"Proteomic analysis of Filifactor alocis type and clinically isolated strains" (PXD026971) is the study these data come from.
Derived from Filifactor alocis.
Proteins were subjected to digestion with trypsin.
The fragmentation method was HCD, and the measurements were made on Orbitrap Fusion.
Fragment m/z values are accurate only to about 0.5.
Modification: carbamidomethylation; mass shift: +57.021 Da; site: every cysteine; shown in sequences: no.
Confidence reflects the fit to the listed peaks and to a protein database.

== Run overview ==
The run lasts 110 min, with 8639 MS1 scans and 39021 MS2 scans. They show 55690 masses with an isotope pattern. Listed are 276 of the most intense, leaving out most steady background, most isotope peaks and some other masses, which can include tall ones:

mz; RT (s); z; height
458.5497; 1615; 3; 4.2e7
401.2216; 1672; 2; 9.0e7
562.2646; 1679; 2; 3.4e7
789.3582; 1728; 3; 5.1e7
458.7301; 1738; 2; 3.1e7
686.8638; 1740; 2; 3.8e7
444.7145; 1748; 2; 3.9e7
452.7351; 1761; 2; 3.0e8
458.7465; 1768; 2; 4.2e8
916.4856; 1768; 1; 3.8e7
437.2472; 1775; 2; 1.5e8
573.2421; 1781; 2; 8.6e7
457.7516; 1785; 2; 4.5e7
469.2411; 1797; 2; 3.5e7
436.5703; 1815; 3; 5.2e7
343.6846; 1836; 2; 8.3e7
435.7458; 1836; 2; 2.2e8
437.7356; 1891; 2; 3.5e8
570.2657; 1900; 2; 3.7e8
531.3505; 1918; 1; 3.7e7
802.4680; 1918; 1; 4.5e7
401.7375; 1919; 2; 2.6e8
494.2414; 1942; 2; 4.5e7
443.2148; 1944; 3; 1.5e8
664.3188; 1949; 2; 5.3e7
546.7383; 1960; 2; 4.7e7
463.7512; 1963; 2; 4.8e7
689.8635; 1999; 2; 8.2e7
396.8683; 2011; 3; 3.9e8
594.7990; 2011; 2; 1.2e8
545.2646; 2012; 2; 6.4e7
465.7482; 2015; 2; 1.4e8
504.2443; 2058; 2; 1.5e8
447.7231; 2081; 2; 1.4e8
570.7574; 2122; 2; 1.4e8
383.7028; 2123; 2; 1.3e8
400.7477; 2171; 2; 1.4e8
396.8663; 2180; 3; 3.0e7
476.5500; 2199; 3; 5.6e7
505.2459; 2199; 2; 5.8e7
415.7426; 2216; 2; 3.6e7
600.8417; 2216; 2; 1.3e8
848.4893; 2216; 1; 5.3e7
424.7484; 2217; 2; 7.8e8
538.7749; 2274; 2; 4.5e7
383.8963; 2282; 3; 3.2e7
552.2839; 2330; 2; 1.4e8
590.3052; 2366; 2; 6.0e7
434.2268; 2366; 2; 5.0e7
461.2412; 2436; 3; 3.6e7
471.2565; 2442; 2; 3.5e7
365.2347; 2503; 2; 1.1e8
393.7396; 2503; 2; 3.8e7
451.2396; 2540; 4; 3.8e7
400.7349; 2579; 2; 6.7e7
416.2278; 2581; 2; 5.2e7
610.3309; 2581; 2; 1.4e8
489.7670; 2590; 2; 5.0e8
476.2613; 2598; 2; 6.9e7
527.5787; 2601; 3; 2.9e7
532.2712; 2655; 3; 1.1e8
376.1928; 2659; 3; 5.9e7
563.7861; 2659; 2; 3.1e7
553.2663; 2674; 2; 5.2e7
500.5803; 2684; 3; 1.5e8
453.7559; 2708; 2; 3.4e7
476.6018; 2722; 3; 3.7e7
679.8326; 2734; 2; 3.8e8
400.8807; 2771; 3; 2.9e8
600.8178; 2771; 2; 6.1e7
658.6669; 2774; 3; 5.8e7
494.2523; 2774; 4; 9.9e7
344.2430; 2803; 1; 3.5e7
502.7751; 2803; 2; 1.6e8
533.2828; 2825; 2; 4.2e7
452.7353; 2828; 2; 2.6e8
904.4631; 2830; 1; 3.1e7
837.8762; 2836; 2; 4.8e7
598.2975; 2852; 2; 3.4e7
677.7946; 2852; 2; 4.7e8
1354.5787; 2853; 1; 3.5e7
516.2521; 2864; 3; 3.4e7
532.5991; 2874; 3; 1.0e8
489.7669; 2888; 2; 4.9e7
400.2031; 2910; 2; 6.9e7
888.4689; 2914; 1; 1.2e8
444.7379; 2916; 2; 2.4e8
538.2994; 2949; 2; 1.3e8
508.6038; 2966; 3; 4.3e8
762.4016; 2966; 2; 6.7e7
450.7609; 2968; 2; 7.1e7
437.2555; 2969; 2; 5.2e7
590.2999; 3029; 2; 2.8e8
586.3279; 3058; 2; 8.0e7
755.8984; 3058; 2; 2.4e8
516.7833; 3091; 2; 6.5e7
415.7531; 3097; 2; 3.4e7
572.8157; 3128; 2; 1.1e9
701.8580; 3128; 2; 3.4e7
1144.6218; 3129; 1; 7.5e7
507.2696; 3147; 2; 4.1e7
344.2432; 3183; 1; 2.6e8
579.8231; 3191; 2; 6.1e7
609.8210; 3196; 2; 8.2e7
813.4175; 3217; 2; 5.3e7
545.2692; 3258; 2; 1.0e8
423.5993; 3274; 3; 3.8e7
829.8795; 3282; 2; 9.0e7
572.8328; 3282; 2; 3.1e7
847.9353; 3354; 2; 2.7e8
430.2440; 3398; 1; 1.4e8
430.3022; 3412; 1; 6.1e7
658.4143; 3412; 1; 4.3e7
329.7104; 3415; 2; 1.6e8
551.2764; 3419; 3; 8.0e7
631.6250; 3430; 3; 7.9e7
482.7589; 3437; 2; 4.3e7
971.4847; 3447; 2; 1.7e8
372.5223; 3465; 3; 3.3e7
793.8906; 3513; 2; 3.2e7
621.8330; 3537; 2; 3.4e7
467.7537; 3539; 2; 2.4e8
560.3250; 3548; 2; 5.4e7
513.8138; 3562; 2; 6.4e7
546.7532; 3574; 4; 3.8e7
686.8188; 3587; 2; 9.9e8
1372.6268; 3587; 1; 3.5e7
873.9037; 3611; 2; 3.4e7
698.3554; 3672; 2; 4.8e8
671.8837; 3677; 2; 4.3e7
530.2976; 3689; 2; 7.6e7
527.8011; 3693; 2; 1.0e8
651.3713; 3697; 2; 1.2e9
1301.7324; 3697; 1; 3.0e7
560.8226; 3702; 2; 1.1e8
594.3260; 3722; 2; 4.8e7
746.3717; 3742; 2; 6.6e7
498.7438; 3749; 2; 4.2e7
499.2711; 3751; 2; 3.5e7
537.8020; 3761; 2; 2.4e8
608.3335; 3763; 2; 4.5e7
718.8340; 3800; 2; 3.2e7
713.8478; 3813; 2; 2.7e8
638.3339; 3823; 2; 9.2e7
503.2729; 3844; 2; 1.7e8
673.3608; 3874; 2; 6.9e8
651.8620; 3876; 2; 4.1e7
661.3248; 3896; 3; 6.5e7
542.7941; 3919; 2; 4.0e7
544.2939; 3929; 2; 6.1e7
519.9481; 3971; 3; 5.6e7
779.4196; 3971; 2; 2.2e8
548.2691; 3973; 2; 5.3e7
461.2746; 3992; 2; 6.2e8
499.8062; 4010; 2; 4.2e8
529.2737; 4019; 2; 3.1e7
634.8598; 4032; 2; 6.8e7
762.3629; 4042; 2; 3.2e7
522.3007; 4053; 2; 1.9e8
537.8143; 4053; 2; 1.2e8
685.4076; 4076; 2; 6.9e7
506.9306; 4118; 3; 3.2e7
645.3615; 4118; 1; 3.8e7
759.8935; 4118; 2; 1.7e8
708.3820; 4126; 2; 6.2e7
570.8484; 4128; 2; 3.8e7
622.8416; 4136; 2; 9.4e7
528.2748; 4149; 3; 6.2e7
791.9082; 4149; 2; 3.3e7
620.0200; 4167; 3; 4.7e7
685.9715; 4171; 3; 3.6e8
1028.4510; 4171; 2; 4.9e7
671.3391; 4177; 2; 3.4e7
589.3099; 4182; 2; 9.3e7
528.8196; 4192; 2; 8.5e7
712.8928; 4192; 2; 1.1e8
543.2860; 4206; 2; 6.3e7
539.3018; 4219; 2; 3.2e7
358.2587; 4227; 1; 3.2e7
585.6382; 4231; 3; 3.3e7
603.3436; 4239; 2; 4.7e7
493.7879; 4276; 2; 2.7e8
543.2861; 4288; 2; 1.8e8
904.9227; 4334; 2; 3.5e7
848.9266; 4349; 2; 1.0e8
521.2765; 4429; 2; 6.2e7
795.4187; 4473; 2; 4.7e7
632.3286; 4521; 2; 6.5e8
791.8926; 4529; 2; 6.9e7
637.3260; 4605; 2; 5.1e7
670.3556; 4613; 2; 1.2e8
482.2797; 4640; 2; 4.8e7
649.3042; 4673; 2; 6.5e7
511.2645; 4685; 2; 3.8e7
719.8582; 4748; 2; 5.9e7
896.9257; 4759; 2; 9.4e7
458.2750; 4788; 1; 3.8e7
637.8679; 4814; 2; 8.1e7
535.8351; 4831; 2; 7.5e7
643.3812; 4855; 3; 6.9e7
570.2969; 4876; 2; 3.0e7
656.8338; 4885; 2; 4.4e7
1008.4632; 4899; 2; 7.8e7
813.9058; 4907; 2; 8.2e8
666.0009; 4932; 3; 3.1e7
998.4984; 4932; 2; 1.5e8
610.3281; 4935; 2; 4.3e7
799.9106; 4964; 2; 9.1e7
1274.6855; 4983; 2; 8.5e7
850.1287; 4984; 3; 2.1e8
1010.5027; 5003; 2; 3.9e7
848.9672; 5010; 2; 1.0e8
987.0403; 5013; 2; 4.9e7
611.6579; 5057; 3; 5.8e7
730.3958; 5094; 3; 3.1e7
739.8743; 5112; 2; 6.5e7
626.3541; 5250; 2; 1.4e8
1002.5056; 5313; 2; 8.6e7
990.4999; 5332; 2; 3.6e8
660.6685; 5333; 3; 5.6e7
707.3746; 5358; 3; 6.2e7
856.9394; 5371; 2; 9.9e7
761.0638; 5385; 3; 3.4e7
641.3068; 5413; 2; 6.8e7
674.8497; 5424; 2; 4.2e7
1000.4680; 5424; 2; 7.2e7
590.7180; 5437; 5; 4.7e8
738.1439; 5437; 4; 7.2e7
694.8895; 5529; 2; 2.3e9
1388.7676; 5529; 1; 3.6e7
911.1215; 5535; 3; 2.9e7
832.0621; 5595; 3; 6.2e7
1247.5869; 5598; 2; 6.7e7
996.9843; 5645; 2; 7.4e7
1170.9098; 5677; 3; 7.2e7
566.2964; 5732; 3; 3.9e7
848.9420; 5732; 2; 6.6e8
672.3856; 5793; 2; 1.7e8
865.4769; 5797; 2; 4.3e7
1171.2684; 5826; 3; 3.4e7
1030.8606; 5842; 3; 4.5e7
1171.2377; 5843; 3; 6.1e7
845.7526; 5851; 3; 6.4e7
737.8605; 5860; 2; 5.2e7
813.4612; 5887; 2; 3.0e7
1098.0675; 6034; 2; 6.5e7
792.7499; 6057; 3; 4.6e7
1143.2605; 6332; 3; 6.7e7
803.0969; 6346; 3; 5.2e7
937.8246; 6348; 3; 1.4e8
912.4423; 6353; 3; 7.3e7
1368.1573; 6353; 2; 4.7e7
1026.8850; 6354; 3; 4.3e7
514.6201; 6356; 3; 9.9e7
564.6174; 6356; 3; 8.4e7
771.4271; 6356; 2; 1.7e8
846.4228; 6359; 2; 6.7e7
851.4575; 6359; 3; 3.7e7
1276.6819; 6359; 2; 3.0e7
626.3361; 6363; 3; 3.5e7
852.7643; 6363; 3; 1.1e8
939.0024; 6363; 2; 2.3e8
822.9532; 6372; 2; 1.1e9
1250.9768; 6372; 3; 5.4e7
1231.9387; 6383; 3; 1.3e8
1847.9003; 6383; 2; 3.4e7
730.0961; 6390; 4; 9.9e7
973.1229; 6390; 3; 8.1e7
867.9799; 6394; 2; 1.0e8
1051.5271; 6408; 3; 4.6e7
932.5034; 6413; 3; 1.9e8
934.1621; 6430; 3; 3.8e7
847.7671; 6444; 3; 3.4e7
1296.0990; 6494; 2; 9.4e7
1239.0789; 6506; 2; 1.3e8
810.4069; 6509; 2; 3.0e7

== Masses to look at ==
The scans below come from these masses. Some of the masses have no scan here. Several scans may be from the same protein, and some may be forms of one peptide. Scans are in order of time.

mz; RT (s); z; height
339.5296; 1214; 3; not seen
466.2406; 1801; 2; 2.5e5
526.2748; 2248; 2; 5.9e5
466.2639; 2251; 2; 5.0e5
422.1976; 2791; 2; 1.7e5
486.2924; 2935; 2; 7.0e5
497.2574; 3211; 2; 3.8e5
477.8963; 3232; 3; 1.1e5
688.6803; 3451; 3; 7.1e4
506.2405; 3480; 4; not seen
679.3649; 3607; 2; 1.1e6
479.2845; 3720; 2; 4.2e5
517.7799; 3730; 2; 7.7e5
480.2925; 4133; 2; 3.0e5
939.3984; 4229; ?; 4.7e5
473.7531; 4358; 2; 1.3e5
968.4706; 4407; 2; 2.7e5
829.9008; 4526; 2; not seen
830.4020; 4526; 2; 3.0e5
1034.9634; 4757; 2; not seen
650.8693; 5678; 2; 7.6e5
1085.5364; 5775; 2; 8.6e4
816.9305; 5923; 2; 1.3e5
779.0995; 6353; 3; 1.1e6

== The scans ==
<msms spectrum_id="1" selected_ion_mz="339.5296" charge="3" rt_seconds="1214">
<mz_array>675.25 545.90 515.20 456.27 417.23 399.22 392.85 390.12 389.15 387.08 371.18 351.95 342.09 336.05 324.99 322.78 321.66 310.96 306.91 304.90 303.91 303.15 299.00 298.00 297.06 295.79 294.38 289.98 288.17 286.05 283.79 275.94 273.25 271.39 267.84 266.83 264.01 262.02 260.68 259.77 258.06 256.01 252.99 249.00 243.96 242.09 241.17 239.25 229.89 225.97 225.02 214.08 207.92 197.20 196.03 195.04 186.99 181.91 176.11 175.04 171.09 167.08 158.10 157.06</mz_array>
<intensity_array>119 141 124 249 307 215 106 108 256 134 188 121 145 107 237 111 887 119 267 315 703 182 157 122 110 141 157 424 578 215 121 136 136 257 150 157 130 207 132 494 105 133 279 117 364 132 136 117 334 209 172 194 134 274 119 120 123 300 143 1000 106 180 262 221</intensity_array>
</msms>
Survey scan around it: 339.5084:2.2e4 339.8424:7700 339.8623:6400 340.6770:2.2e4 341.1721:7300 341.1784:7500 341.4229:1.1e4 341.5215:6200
Rank 1: no peptide assigned

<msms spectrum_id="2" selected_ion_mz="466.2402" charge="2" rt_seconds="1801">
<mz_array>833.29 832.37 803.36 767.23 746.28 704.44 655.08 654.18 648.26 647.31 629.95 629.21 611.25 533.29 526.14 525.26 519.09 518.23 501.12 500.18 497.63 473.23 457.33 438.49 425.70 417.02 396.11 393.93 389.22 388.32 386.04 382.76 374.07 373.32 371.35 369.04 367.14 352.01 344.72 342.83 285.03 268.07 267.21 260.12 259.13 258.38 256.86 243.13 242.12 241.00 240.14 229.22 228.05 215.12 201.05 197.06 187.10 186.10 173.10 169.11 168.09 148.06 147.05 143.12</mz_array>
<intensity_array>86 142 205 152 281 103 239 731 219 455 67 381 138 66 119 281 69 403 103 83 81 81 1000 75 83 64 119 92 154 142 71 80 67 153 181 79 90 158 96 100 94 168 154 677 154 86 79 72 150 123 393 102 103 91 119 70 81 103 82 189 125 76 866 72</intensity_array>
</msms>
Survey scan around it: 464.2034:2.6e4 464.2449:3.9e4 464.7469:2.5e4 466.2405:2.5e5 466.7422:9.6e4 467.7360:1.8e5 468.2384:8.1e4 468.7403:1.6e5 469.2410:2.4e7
Rank 1: QGVEEEIK (very high)
Fragment matches:
| m/z | ion |
|---|---|
| 457.33 | parent-H2O^2 |
| 147.05 | y1 |
| 654.18 | b6-H2O |
| 260.12 | y2 |
| 647.31 | y5 |
| 518.23 | y4 |
| 746.28 | y6 |
| 525.26 | b5-H2O |
| 655.08 | b6-H2O M+1 |
| 648.26 | y5 M+1 |
| 803.36 | y7 |
| 169.11 | b2-NH3 |
| 268.07 | b3-NH3 |
| 389.22 | y3 |
| 767.23 | b7-H2O |
| 242.12 | y2-H2O |
| 168.09 | b2-H2O |
| 396.11 | b4-H2O |
| 186.10 | b2 |
| 285.03 | b3 |
| 500.18 | y4-H2O |
| 519.09 | y4 M+1 |

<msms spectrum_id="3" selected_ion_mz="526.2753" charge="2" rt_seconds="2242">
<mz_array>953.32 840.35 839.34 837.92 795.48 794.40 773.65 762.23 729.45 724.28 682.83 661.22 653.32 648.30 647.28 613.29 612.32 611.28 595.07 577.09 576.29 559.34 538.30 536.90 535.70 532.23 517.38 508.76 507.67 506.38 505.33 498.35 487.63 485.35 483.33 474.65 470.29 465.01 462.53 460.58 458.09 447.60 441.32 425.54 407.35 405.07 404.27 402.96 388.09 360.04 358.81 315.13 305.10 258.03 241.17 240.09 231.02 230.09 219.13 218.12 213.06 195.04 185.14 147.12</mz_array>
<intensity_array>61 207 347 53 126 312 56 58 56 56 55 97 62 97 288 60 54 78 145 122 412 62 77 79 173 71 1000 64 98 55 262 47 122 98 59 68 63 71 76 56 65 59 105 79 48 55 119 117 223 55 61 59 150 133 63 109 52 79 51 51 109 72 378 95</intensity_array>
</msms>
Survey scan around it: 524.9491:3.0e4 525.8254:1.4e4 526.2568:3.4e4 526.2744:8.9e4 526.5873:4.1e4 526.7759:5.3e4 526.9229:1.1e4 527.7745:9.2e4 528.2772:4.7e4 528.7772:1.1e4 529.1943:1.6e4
Rank 1: QEFAATVSAK (very high)
Fragment matches:
| m/z | ion |
|---|---|
| 517.38 | parent-H2O^2 |
| 576.29 | y6 |
| 794.40 | y8 |
| 647.28 | y7 |
| 505.33 | y5 |
| 388.09 | b3-NH3 |
| 305.10 | y3 |
| 258.03 | b2 |
| 795.48 | y8 M+1 |
| 404.27 | y4 |
| 240.09 | b2-H2O |
| 648.30 | b6 |
| 147.12 | y1 |
| 230.09 | a2 |
| 458.09 | b4-H2O |
| 559.34 | y6-NH3 |
| 506.38 | y5 M+1 |
| 218.12 | y2 |

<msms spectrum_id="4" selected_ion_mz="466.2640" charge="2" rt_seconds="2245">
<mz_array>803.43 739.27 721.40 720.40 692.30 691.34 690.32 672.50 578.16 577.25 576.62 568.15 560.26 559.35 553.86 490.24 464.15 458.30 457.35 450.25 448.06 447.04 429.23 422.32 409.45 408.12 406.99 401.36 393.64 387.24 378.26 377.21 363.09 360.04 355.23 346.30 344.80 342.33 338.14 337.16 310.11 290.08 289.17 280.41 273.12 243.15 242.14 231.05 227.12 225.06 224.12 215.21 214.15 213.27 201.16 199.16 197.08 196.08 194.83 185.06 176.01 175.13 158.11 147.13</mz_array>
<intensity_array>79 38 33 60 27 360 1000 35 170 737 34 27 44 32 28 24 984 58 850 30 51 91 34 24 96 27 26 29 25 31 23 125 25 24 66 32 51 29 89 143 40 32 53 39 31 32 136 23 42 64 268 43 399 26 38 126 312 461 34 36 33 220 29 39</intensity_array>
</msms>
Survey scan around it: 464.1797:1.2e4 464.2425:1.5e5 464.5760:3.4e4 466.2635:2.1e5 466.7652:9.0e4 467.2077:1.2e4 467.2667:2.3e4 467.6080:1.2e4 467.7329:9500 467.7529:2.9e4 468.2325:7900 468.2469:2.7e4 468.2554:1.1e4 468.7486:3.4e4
Rank 1: QIIISSDR (very high)
Fragment matches:
| m/z | ion |
|---|---|
| 690.32 | y6 |
| 464.15 | y4 |
| 457.35 | parent-H2O^2 |
| 577.25 | y5 |
| 214.15 | a2 |
| 691.34 | y6 M+1 |
| 224.12 | b2-H2O |
| 175.13 | y1 |
| 578.16 | y5 M+1 |
| 337.16 | b3-H2O |
| 242.14 | b2 |
| 377.21 | y3 |
| 803.43 | y7 |
| 355.23 | b3 |
| 560.26 | y5-NH3 |
| 290.08 | y2 |
| 559.35 | y5-H2O |
| 273.12 | y2-NH3 |
| 450.25 | b4-H2O |
| 158.11 | y1-NH3 |
| 378.26 | y3 M+1 |

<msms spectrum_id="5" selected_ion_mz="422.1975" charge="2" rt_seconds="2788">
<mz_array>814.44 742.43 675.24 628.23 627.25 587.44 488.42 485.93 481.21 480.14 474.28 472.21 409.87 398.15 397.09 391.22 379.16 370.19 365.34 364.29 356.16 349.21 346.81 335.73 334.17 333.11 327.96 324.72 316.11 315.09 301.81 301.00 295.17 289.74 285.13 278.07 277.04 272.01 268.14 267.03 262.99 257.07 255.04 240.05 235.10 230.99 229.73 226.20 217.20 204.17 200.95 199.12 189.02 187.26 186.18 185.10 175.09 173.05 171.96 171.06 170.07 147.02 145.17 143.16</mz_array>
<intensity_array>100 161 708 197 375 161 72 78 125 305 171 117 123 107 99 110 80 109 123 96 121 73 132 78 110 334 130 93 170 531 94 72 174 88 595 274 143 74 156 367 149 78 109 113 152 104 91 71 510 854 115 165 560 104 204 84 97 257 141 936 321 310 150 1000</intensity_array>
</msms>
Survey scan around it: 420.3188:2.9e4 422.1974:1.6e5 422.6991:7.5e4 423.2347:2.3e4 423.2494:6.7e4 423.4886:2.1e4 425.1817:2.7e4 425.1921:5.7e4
Rank 1: TDFFEGK (high)
Fragment matches:
| m/z | ion |
|---|---|
| 204.17 | y2 |
| 189.02 | a2 |
| 217.20 | b2 |
| 627.25 | y5 |
| 333.11 | y3 |
| 147.02 | y1 |
| 480.14 | y4 |
| 628.23 | y5 M+1 |
| 199.12 | b2-H2O |
| 742.43 | y6 |
| 481.21 | y4 M+1 |

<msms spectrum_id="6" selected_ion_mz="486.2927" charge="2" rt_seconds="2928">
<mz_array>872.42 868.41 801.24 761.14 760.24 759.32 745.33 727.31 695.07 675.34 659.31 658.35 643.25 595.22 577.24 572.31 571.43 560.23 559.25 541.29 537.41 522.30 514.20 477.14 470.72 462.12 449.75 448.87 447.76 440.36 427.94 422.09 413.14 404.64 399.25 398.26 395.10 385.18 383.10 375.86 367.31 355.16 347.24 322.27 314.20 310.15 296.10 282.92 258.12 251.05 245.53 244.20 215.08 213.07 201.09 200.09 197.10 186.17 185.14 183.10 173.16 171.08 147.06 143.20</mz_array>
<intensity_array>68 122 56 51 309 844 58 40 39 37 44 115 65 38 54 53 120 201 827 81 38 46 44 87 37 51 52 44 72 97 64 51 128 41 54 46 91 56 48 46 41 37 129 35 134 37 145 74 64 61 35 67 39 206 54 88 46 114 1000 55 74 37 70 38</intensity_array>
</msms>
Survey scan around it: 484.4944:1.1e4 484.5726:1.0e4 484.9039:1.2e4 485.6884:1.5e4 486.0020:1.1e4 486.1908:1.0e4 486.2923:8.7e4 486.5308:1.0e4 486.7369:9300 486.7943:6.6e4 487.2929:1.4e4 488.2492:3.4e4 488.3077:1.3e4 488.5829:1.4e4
Rank 1: VITVPDTVK (very high)
Fragment matches:
| m/z | ion |
|---|---|
| 185.14 | a2 |
| 759.32 | y7 |
| 559.25 | y5 |
| 760.24 | y7 M+1 |
| 213.07 | b2 |
| 560.23 | y5 M+1 |
| 296.10 | b3-H2O |
| 314.20 | b3 |
| 347.24 | y3 |
| 413.14 | b4 |
| 658.35 | y6 |
| 477.14 | parent-H2O^2 |
| 541.29 | y5-H2O |
| 147.06 | y1 |
| 872.42 | y8 |
| 385.18 | a4 |
| 462.12 | y4 |
| 659.31 | y6 M+1 |

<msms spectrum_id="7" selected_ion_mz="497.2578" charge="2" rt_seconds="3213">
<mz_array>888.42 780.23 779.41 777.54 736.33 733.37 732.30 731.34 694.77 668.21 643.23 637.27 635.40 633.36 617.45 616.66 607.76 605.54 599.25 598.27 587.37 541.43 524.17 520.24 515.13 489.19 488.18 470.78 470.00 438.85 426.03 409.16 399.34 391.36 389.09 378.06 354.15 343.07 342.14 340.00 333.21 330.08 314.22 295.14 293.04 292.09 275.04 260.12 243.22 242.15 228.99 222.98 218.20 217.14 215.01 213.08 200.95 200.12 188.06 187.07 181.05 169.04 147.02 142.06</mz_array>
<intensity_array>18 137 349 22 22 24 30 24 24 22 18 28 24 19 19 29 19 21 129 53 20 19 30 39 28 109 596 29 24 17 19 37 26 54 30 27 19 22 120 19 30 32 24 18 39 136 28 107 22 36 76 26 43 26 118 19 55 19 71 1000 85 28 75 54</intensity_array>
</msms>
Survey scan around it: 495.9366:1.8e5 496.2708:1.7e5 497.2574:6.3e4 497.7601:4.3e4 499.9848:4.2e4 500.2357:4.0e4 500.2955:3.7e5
Rank 1: DVYQPMIK (very high)
Fragment matches:
| m/z | ion |
|---|---|
| 187.07 | a2 |
| 779.41 | y6 |
| 780.23 | y6 M+1 |
| 599.25 | y5-NH3 |
| 215.01 | b2 |
| 260.12 | y2 |
| 147.02 | y1 |
| 598.27 | y5-H2O |
| 242.15 | y2-H2O |
| 378.06 | b3 |

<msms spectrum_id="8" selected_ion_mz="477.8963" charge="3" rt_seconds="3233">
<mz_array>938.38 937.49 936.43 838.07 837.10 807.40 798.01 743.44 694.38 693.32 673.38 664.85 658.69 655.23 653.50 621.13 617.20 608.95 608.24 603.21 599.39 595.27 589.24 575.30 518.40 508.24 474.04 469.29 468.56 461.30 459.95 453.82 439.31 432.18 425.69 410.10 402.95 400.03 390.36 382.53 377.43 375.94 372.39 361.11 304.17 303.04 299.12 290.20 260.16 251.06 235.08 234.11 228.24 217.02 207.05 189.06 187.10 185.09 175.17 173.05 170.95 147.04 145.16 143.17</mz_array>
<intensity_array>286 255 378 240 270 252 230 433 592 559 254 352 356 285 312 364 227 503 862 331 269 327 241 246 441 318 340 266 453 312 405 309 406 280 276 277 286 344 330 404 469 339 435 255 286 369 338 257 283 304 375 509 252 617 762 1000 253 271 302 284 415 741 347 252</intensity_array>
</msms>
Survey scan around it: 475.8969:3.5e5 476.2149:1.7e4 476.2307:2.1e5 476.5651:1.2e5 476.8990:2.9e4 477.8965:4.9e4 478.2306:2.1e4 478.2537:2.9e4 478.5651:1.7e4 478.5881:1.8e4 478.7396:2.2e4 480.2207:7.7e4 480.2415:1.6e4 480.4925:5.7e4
Rank 1: SESRDFDSFTLK (very high)
Fragment matches:
| m/z | ion |
|---|---|
| 189.06 | a2 |
| 608.24 | y10^2 |
| 147.04 | y1 |
| 217.02 | b2 |
| 595.27 | y5 |
| 508.24 | y4 |
| 260.16 | y2 |
| 432.18 | a4 |
| 410.10 | b7-H2O^2 |
| 837.10 | b7 |
| 599.39 | y10-H2O^2 |
| 361.11 | y3 |
| 575.30 | b5 |

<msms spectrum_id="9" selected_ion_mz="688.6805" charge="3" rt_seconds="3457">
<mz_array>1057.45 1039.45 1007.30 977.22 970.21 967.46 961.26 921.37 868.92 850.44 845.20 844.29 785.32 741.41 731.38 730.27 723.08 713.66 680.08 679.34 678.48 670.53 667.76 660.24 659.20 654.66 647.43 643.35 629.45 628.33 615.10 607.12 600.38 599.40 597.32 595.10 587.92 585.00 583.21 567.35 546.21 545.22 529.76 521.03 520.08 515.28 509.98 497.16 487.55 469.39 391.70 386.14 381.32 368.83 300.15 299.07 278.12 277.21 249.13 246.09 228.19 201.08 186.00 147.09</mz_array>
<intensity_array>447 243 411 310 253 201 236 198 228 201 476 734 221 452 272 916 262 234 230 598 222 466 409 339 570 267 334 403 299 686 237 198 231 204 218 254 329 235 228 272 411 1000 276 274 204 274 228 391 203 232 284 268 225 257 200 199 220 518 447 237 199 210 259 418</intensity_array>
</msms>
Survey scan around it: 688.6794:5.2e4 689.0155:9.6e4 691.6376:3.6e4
Rank 1: KDGITIINDSYNANPDSVK (very high)
Fragment matches:
| m/z | ion |
|---|---|
| 545.22 | y5 |
| 730.27 | y7 |
| 844.29 | y8 |
| 628.33 | b6 |
| 659.20 | y6 |
| 845.20 | y8 M+1 |
| 741.41 | b7 |
| 1057.45 | b10 |
| 147.09 | y1 |
| 1007.30 | y9 |
| 546.21 | y5 M+1 |
| 667.76 | b12^2 |
| 497.16 | b5-H2O |
| 629.45 | b6 M+1 |
| 529.76 | b10^2 |
| 515.28 | b5 |
| 731.38 | y7 M+1 |
| 386.14 | a4 |
| 1039.45 | b10-H2O |
| 246.09 | y2 |

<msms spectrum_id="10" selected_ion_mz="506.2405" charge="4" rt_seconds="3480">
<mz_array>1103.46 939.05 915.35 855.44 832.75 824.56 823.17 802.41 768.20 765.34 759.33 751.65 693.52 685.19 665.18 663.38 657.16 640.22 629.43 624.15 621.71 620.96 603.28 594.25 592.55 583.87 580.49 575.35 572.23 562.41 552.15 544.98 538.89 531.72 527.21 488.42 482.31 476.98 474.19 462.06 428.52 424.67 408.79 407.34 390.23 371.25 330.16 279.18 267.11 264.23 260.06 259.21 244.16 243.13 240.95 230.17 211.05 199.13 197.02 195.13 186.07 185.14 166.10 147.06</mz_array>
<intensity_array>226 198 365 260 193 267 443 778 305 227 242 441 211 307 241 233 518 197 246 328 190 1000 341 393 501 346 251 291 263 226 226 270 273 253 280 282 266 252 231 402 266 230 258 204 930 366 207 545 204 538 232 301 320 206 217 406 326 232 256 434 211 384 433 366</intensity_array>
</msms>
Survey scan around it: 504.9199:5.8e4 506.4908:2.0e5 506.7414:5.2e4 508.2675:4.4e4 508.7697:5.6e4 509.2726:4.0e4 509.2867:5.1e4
Rank 1: TQEEFFHTFNTLHGADK (very high)
Fragment matches:
| m/z | ion |
|---|---|
| 620.96 | y11^2 |
| 390.23 | y4 |
| 264.23 | y5^2 |
| 230.17 | b2 |
| 147.06 | y1 |
| 371.25 | y7^2 |
| 768.20 | y13^2 |
| 575.35 | b9-H2O^2 |
| 527.21 | y5 |
| 428.52 | y8^2 |
| 855.44 | y8 |
| 765.34 | b6-NH3 |
| 1103.46 | y10 |
| 552.15 | y10^2 |
| 640.22 | y6 |
| 832.75 | y14^2 |

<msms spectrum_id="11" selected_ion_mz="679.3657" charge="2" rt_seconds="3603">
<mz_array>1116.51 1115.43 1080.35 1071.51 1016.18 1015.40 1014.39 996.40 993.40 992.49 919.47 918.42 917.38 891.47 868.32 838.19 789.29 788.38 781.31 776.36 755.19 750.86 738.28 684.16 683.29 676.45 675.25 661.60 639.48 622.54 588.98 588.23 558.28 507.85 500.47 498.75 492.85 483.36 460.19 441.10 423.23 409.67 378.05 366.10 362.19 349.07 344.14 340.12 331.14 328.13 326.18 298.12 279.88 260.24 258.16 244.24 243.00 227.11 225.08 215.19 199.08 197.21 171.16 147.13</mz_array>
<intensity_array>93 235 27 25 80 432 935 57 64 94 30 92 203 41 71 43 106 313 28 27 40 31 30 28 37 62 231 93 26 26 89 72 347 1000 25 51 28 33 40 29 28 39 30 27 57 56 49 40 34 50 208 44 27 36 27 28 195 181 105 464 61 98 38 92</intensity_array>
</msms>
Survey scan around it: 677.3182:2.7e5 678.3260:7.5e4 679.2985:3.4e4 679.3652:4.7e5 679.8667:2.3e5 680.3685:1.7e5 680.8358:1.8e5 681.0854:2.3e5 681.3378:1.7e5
Rank 1: EITPELSQEALK (very high)
Fragment matches:
| m/z | ion |
|---|---|
| 507.85 | y9^2 |
| 1014.39 | y9 |
| 215.19 | a2 |
| 1015.40 | y9 M+1 |
| 558.28 | y10^2 |
| 788.38 | y7 |
| 1115.43 | y10 |
| 675.25 | y6 |
| 326.18 | b3-H2O |
| 917.38 | y8 |
| 243.00 | b2 |
| 789.29 | y7 M+1 |
| 225.08 | b2-H2O |
| 1116.51 | y10 M+1 |
| 918.42 | y8 M+1 |
| 147.13 | y1 |
| 588.23 | y5 |
| 676.45 | y6 M+1 |
| 996.40 | y9-H2O |
| 344.14 | b3 |
| 460.19 | y4 |
| 683.29 | b6 |
| 260.24 | y2 |
| 331.14 | y3 |
| 441.10 | b4 |
| 423.23 | b4-H2O |
| 1080.35 | b10-H2O |

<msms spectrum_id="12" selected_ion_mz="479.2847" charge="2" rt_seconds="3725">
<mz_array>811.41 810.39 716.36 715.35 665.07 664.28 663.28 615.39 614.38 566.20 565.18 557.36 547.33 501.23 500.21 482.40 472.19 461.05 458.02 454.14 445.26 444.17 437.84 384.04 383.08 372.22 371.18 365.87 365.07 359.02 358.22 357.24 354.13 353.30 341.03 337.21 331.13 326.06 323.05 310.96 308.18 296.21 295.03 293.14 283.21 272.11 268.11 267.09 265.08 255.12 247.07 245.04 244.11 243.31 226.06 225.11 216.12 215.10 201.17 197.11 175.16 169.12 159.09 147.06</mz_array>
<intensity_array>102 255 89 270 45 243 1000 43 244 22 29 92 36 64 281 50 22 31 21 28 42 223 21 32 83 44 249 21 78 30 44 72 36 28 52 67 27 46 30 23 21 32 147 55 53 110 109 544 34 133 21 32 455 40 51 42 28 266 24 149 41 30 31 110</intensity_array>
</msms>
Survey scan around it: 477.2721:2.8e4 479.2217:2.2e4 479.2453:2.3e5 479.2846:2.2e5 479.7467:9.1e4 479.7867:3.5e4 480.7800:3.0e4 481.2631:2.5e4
Rank 1: ELTGLSLPK (very high)
Fragment matches:
| m/z | ion |
|---|---|
| 244.11 | y2 |
| 715.35 | y7 |
| 215.10 | a2 |
| 810.39 | y8-H2O |
| 614.38 | y6 |
| 444.17 | y4 |
| 147.06 | y1 |
| 557.36 | y5 |
| 716.36 | y7 M+1 |
| 383.08 | b4-H2O |
| 357.24 | y3 |
| 326.06 | b3-H2O |
| 615.39 | y6 M+1 |
| 445.26 | y4 M+1 |
| 225.11 | b2-H2O |

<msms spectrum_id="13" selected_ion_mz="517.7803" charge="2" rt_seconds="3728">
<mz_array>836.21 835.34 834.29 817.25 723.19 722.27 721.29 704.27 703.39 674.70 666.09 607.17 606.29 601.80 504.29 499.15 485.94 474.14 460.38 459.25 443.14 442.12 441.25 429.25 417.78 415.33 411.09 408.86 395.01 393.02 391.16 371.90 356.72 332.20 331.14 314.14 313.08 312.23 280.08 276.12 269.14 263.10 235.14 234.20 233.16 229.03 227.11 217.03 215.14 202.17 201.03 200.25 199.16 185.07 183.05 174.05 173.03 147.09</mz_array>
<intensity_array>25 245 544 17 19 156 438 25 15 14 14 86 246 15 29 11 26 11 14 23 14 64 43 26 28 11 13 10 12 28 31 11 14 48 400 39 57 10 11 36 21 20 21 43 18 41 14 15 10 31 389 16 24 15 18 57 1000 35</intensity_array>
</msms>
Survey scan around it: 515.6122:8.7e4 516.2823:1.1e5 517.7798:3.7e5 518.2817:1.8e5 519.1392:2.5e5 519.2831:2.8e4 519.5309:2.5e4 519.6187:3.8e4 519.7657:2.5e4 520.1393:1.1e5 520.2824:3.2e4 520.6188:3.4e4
Rank 1: SLIDFQPSK (very high)
Fragment matches:
| m/z | ion |
|---|---|
| 173.03 | a2 |
| 834.29 | y7 |
| 721.29 | y6 |
| 331.14 | y3 |
| 201.03 | b2 |
| 606.29 | y5 |
| 835.34 | y7 M+1 |
| 722.27 | y6 M+1 |
| 607.17 | y5 M+1 |
| 442.12 | y4-NH3 |
| 313.08 | y3-H2O |
| 441.25 | y4-H2O |
| 234.20 | y2 |
| 147.09 | y1 |
| 417.78 | y7^2 |
| 429.25 | b4 |
| 459.25 | y4 |
| 443.14 | y4-NH3 M+1 |

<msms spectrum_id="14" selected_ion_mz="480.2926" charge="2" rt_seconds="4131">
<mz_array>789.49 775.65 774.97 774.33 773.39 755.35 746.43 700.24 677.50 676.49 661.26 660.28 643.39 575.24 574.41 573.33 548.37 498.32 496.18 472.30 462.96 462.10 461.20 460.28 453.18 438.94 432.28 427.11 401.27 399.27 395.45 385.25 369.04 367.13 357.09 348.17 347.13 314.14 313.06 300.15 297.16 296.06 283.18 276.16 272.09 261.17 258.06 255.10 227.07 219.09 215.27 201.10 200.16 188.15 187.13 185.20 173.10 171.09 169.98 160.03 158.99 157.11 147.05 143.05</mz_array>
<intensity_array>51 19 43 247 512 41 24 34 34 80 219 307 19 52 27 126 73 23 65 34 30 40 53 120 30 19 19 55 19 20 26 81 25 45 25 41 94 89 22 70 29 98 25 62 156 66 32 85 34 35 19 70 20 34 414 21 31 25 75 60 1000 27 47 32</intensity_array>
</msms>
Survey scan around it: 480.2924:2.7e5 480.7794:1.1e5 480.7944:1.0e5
Rank 1: SVLSILAEK (very high)
Fragment matches:
| m/z | ion |
|---|---|
| 158.99 | a2 |
| 773.39 | y7 |
| 187.13 | b2 |
| 660.28 | y6 |
| 774.33 | y7 M+1 |
| 272.09 | a3 |
| 573.33 | y5 |
| 460.28 | y4 |
| 347.13 | y3 |
| 300.15 | b3 |
| 276.16 | y2 |
| 147.05 | y1 |
| 755.35 | y7-H2O |
| 574.41 | y5 M+1 |

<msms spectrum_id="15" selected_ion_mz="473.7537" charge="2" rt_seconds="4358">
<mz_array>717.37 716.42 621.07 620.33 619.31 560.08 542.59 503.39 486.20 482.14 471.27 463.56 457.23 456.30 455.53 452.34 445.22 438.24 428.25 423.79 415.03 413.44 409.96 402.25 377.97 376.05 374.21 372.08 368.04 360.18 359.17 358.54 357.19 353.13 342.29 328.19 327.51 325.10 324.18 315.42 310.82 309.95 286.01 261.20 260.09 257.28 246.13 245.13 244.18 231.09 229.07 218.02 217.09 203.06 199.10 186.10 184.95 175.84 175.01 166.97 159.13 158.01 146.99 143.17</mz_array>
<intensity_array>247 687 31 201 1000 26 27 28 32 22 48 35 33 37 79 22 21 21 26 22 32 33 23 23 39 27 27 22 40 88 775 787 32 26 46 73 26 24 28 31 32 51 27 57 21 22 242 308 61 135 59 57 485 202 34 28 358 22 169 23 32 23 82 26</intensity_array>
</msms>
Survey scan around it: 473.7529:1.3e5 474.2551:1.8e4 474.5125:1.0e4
Rank 1: DDPFLLAR (very high)
Fragment matches:
| m/z | ion |
|---|---|
| 619.31 | y5 |
| 358.54 | y6^2 |
| 359.17 | y3 |
| 716.42 | y6 |
| 717.37 | y6 M+1 |
| 203.06 | a2 |
| 620.33 | y5 M+1 |
| 175.01 | y1 |
| 231.09 | b2 |
| 360.18 | y3 M+1 |
| 328.19 | b3 |

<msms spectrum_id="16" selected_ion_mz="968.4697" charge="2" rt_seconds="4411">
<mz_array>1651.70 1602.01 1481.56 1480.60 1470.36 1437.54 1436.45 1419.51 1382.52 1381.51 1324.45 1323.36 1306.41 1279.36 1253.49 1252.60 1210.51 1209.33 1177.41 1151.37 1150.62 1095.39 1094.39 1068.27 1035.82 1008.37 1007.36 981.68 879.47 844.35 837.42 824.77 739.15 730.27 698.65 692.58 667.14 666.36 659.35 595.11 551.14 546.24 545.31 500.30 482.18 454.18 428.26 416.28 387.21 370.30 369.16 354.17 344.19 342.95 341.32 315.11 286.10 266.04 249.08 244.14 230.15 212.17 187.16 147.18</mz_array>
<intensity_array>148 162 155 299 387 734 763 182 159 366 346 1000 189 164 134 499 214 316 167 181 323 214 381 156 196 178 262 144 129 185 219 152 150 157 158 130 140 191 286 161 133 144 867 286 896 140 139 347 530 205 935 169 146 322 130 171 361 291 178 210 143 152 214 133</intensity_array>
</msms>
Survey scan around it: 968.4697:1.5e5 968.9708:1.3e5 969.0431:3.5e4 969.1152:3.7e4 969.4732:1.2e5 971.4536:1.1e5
Against scan 9, the neutral mass is about 128.09 Da lighter. The peaks in common include scan 9's y1, y5, y6, y7, y8 and y9. Moved by the same mass: that scan's b5 to 387.21 (b4 here), b6 to 500.30 (b5 here).
Rank 1: DGITIINDSYNANPDSVK (very high)
Fragment matches:
| m/z | ion |
|---|---|
| 1323.36 | y12 |
| 369.16 | b4-H2O |
| 482.18 | b5-H2O |
| 545.31 | y5 |
| 1436.45 | y13 |
| 1437.54 | y13 M+1 |
| 387.21 | b4 |
| 1094.39 | y10 |
| 286.10 | b3 |
| 1324.45 | y12 M+1 |
| 1209.33 | y11 |
| 500.30 | b5 |
| 659.35 | y6 |
| 1007.36 | y9 |
| 1210.51 | y11 M+1 |
| 1095.39 | y10 M+1 |
| 370.30 | b4-H2O M+1 |
| 1306.41 | y12-NH3 |
| 844.35 | y8 |
| 1419.51 | y13-NH3 |
| 1008.37 | y9 M+1 |
| 315.11 | y3-H2O |
| 595.11 | b6-H2O |
| 730.27 | y7 |
| 546.24 | y5 M+1 |
| 147.18 | y1 |

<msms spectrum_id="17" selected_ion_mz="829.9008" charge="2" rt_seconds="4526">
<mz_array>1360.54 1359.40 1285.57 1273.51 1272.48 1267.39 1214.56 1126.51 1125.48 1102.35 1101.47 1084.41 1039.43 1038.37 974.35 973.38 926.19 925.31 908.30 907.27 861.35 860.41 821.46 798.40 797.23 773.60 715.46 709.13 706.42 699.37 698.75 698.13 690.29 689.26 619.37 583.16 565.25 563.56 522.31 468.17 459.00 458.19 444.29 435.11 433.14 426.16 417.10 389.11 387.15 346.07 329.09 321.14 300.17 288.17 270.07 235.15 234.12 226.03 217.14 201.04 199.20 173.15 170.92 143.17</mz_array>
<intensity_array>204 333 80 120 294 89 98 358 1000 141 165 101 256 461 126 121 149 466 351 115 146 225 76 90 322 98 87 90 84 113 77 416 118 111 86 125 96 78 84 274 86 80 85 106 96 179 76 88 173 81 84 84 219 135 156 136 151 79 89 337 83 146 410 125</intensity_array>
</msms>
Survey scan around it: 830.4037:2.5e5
Rank 1: VAESFSIQVDDFSSK (very high)
Fragment matches:
| m/z | ion |
|---|---|
| 1125.48 | y10 |
| 925.31 | y8 |
| 1038.37 | y9 |
| 698.13 | y6 |
| 170.92 | b2 |
| 1126.51 | y10 M+1 |
| 908.30 | y8-NH3 |
| 1359.40 | y12 |
| 797.23 | y7 |
| 1272.48 | y11 |
| 468.17 | y4 |
| 1039.43 | y9 M+1 |
| 300.17 | b3 |
| 1360.54 | y12 M+1 |
| 387.15 | b4 |
| 234.12 | y2 |
| 926.19 | y8 M+1 |
| 583.16 | y5 |
| 143.17 | a2 |
| 1273.51 | y11 M+1 |
| 907.27 | y8-H2O |
| 798.40 | y7 M+1 |
| 321.14 | y3 |
| 563.56 | y10^2 |

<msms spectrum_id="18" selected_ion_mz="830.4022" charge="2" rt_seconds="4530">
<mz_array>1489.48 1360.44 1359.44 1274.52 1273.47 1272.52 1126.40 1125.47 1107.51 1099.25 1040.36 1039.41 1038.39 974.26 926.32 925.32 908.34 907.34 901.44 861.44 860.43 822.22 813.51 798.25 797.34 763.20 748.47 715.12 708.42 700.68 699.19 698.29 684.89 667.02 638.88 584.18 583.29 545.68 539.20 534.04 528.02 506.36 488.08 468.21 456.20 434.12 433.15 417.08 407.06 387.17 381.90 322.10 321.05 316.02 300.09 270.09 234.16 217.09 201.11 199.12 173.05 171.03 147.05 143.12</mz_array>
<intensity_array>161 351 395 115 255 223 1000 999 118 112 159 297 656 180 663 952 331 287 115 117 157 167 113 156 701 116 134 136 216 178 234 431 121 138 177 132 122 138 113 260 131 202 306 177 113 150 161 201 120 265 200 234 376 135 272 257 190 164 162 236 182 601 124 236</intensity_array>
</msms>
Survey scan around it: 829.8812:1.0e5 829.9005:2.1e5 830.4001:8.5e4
Rank 1: VAESFSIQVDDFSSK selected as M+1 (very high)
Fragment matches:
| m/z | ion |
|---|---|
| 1125.47 | y10 |
| 925.32 | y8 |
| 797.34 | y7 |
| 926.32 | y8 M+1 |
| 1038.39 | y9 |
| 171.03 | b2 |
| 698.29 | y6 |
| 1359.44 | y12 |
| 321.05 | y3 |
| 1360.44 | y12 M+1 |
| 908.34 | y8-NH3 |
| 1039.41 | y9 M+1 |
| 907.34 | y8-H2O |
| 300.09 | b3 |
| 387.17 | b4 |
| 534.04 | b5 |
| 143.12 | a2 |
| 699.19 | y6 M+1 |
| 1272.52 | y11 |
| 234.16 | y2 |
| 468.21 | y4 |
| 217.09 | y2-NH3 |
| 798.25 | y7 M+1 |
| 147.05 | y1 |
| 583.29 | y5 |

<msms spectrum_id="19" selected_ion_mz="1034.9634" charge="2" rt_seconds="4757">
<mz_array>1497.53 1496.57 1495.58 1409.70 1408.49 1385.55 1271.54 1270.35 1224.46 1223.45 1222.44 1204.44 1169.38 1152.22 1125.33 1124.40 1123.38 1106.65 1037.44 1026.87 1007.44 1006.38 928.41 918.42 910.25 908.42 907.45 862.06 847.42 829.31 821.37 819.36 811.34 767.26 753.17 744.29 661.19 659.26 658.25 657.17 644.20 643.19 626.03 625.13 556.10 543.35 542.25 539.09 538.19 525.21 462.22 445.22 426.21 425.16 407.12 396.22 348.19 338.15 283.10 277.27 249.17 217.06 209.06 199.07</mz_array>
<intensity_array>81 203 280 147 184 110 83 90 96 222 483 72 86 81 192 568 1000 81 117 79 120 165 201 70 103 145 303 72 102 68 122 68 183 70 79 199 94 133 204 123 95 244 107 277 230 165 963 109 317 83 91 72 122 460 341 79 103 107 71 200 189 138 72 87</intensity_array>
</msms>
Rank 1: EPESMSWVSEYSDPNAIK (very high)
Fragment matches:
| m/z | ion |
|---|---|
| 1123.38 | y10 |
| 542.25 | y5 |
| 1124.40 | y10 M+1 |
| 1222.44 | y11 |
| 425.16 | b4-H2O |
| 907.45 | y8 |
| 1495.58 | y13 |
| 643.19 | b6-H2O |
| 556.10 | b5-H2O |
| 1223.45 | y11 M+1 |
| 1496.57 | y13 M+1 |
| 928.41 | b8-H2O |
| 744.29 | y7 |
| 1408.49 | y12 |
| 543.35 | y5 M+1 |
| 908.42 | y8 M+1 |
| 657.17 | y6 |
| 426.21 | b4-H2O M+1 |
| 338.15 | b3-H2O |
| 644.20 | b6-H2O M+1 |
| 661.19 | b6 |
| 199.07 | a2 |
| 525.21 | y5-NH3 |
| 1026.87 | parent-NH3^2 |
| 209.06 | b2-H2O |
| 445.22 | y4 |
| 1204.44 | y11-H2O |
| 918.42 | a8 |
| 829.31 | b7-H2O |
| 819.36 | a7 |

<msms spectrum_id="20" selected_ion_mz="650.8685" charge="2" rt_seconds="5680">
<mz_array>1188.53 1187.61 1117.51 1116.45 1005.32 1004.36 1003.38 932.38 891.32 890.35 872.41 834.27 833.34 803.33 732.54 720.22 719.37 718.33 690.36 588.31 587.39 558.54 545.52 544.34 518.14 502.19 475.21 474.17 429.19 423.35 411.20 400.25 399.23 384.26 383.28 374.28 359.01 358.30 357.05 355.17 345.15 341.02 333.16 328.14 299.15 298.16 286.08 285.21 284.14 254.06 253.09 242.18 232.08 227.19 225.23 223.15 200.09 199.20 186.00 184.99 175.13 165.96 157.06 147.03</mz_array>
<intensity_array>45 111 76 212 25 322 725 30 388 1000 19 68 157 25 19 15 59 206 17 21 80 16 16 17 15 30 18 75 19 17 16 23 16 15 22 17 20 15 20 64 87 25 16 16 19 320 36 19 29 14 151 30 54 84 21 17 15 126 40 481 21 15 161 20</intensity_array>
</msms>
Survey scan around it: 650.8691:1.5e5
Rank 1: IAILGDMLELGR (very high)
Fragment matches:
| m/z | ion |
|---|---|
| 890.35 | y8 |
| 1003.38 | y9 |
| 184.99 | b2 |
| 891.32 | y8 M+1 |
| 1004.36 | y9 M+1 |
| 298.16 | b3 |
| 1116.45 | y10 |
| 718.33 | y6 |
| 157.06 | a2 or y1-H2O |
| 833.34 | y7 |
| 1187.61 | y11 |
| 345.15 | y3 |
| 587.39 | y5 |
| 1117.51 | y10 M+1 |
| 474.17 | y4 |
| 834.27 | y7 M+1 |
| 719.37 | y6 M+1 |
| 232.08 | y2 |
| 1188.53 | y11 M+1 |
| 502.19 | y9^2 |
| 383.28 | a4 |
| 175.13 | y1 |
| 588.31 | y5 M+1 |
| 475.21 | y4 M+1 |

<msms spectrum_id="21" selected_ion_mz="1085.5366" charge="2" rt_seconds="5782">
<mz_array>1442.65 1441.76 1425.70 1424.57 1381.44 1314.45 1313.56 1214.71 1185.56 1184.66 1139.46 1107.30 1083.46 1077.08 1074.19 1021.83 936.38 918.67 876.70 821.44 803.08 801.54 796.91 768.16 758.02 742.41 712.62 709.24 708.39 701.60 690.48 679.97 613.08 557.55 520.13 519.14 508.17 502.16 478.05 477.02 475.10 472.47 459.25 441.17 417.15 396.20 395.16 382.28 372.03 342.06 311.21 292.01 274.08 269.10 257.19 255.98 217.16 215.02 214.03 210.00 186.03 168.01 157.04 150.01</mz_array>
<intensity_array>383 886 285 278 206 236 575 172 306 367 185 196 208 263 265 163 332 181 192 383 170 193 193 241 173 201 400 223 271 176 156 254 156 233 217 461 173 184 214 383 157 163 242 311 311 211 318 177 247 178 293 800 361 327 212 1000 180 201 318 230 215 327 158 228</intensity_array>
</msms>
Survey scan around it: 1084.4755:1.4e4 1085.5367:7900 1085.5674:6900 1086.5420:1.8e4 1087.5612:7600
Rank 1: ITDENGVQETFDLSLLGYR (very high)
Fragment matches:
| m/z | ion |
|---|---|
| 1441.76 | y12 |
| 1313.56 | y11 |
| 821.44 | y7 |
| 1442.65 | y12 M+1 |
| 1184.66 | y10 |
| 936.38 | y8 |
| 395.16 | y3 |
| 441.17 | b4-H2O |
| 1185.56 | y10 M+1 |
| 1425.70 | y12-NH3 M+1 |
| 1424.57 | y12-NH3 |
| 708.39 | y6 |
| 459.25 | b4 |
| 1314.45 | y11 M+1 |
| 1083.46 | y9 |
| 508.17 | y4 |
| 157.04 | y1-H2O |
| 613.08 | b6-NH3 |

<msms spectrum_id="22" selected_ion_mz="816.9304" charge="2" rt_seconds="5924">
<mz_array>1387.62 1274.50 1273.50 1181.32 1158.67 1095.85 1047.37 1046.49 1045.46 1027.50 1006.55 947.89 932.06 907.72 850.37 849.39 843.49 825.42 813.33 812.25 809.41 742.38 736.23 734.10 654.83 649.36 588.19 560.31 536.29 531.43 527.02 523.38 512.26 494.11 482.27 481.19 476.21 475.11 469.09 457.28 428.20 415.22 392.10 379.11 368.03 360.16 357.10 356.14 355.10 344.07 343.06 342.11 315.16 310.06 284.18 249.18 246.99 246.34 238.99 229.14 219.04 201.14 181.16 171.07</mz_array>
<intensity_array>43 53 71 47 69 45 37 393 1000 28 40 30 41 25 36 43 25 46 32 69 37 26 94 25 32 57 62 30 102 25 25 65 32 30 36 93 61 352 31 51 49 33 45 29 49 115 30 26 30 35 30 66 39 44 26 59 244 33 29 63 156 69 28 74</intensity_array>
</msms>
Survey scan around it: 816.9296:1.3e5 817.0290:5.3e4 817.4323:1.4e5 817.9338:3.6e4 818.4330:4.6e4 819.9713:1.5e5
Rank 1: DMLDIPVISITGSSGK (very high)
Fragment matches:
| m/z | ion |
|---|---|
| 1045.46 | y11 |
| 1046.49 | y11 M+1 |
| 475.11 | b4 |
| 246.99 | b2 |
| 219.04 | a2 |
| 360.16 | b3 |
| 536.29 | y6 |
| 736.23 | y8 |
| 1273.50 | y13 |
| 1158.67 | y12 |
| 342.11 | b3-H2O |
| 523.38 | y11^2 |
| 229.14 | b2-H2O |
| 588.19 | b5 |
| 476.21 | b4 M+1 |
| 649.36 | y7 |
| 1274.50 | y13 M+1 |
| 849.39 | y9 |
| 560.31 | a5 |
| 1027.50 | y11-H2O |

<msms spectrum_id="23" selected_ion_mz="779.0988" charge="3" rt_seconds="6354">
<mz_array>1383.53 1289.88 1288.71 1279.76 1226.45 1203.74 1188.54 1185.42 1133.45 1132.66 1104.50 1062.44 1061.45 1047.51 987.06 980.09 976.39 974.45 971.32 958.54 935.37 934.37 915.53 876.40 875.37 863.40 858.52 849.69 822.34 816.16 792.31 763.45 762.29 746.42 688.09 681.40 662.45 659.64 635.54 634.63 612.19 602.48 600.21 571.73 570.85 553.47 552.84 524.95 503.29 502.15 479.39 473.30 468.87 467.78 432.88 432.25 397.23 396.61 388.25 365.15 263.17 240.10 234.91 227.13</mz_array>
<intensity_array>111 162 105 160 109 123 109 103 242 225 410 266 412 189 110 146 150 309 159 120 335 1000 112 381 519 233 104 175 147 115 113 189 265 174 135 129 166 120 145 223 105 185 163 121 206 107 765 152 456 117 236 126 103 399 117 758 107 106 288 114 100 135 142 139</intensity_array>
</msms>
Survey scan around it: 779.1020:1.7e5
Rank 1: HNILNSLAALGVASVLQMDLQK (very high)
Fragment matches:
| m/z | ion |
|---|---|
| 934.37 | b9 |
| 552.84 | b11^2 |
| 432.25 | b8^2 |
| 875.37 | y7 |
| 503.29 | y4 |
| 1061.45 | y9 |
| 1104.50 | b11 |
| 467.78 | b9^2 |
| 935.37 | b9 M+1 |
| 974.45 | y8 |
| 388.25 | y3 |
| 1062.44 | y9 M+1 |
| 762.29 | y6 |
| 863.40 | b8 |
| 1132.66 | y10 |
| 1047.51 | b10 |
| 602.48 | b12^2 |
| 681.40 | b14^2 |
| 1203.74 | b12 |
| 365.15 | b3 |
| 792.31 | b7 |
| 396.61 | b7^2 |
| 1288.71 | y12 |

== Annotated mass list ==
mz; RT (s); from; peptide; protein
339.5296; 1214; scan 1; unassigned; -
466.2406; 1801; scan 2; QGVEEEIK; Ribonucleoside-diphosphate reductase subunit beta (D6GU32)
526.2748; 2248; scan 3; QEFAATVSAK; dnaA
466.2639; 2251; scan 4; QIIISSDR; dnaA
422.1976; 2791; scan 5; TDFFEGK; Ribonucleoside-diphosphate reductase subunit beta (D6GU32)
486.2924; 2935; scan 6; VITVPDTVK; murF
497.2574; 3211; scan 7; DVYQPMIK; murF
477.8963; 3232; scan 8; SESRDFDSFTLK; Uncharacterized protein (D6GQB8)
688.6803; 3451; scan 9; KDGITIINDSYNANPDSVK; murF
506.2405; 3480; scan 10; TQEEFFHTFNTLHGADK; dnaA
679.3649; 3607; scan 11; EITPELSQEALK; dnaA
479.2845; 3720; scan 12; ELTGLSLPK; dnaA
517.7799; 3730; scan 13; SLIDFQPSK; murF
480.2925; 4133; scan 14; SVLSILAEK; murF
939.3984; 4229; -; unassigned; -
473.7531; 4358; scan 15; DDPFLLAR; Ribonucleoside-diphosphate reductase subunit beta (D6GU32)
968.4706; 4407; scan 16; DGITIINDSYNANPDSVK; murF
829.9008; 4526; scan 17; VAESFSIQVDDFSSK; dnaA
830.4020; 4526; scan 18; VAESFSIQVDDFSSK selected as M+1; dnaA
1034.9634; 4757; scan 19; EPESMSWVSEYSDPNAIK; Ribonucleoside-diphosphate reductase subunit beta (D6GU32)
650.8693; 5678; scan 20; IAILGDMLELGR; murF
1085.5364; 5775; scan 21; ITDENGVQETFDLSLLGYR; Uncharacterized protein (D6GQB8)
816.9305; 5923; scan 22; DMLDIPVISITGSSGK; murF
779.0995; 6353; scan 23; HNILNSLAALGVASVLQMDLQK; murF

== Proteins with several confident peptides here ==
- Scans 2, 5, 15 and 19: 4 peptides of Ribonucleoside-diphosphate reductase subunit beta (HMPREF0389_01622, D6GU32). These scans cover residues 150-157, 258-265 and 310-334 of its 348 residues.
- Scans 3, 4, 10, 11, 12, 17 and 18: 6 peptides of Chromosomal replication initiator protein DnaA (dnaA, D6GSV9). These scans cover residues 12-21, 220-244, 327-338, 358-372 and 391-399 of its 443 residues.
- Scans 6, 7, 9, 13, 14, 16, 20, 22 and 23: 9 peptides of UDP-N-acetylmuramoyl-tripeptide--D-alanyl-D-alanine ligase (murF, D6GRU8). These scans cover residues 79-87, 98-113, 232-239, 282-303, 307-315, 323-350 and 356-367 of its 452 residues.
- Scans 8 and 21: 2 peptides of Uncharacterized protein (HMPREF0389_00893, D6GQB8). These scans cover residues 87-117 of its 129 residues.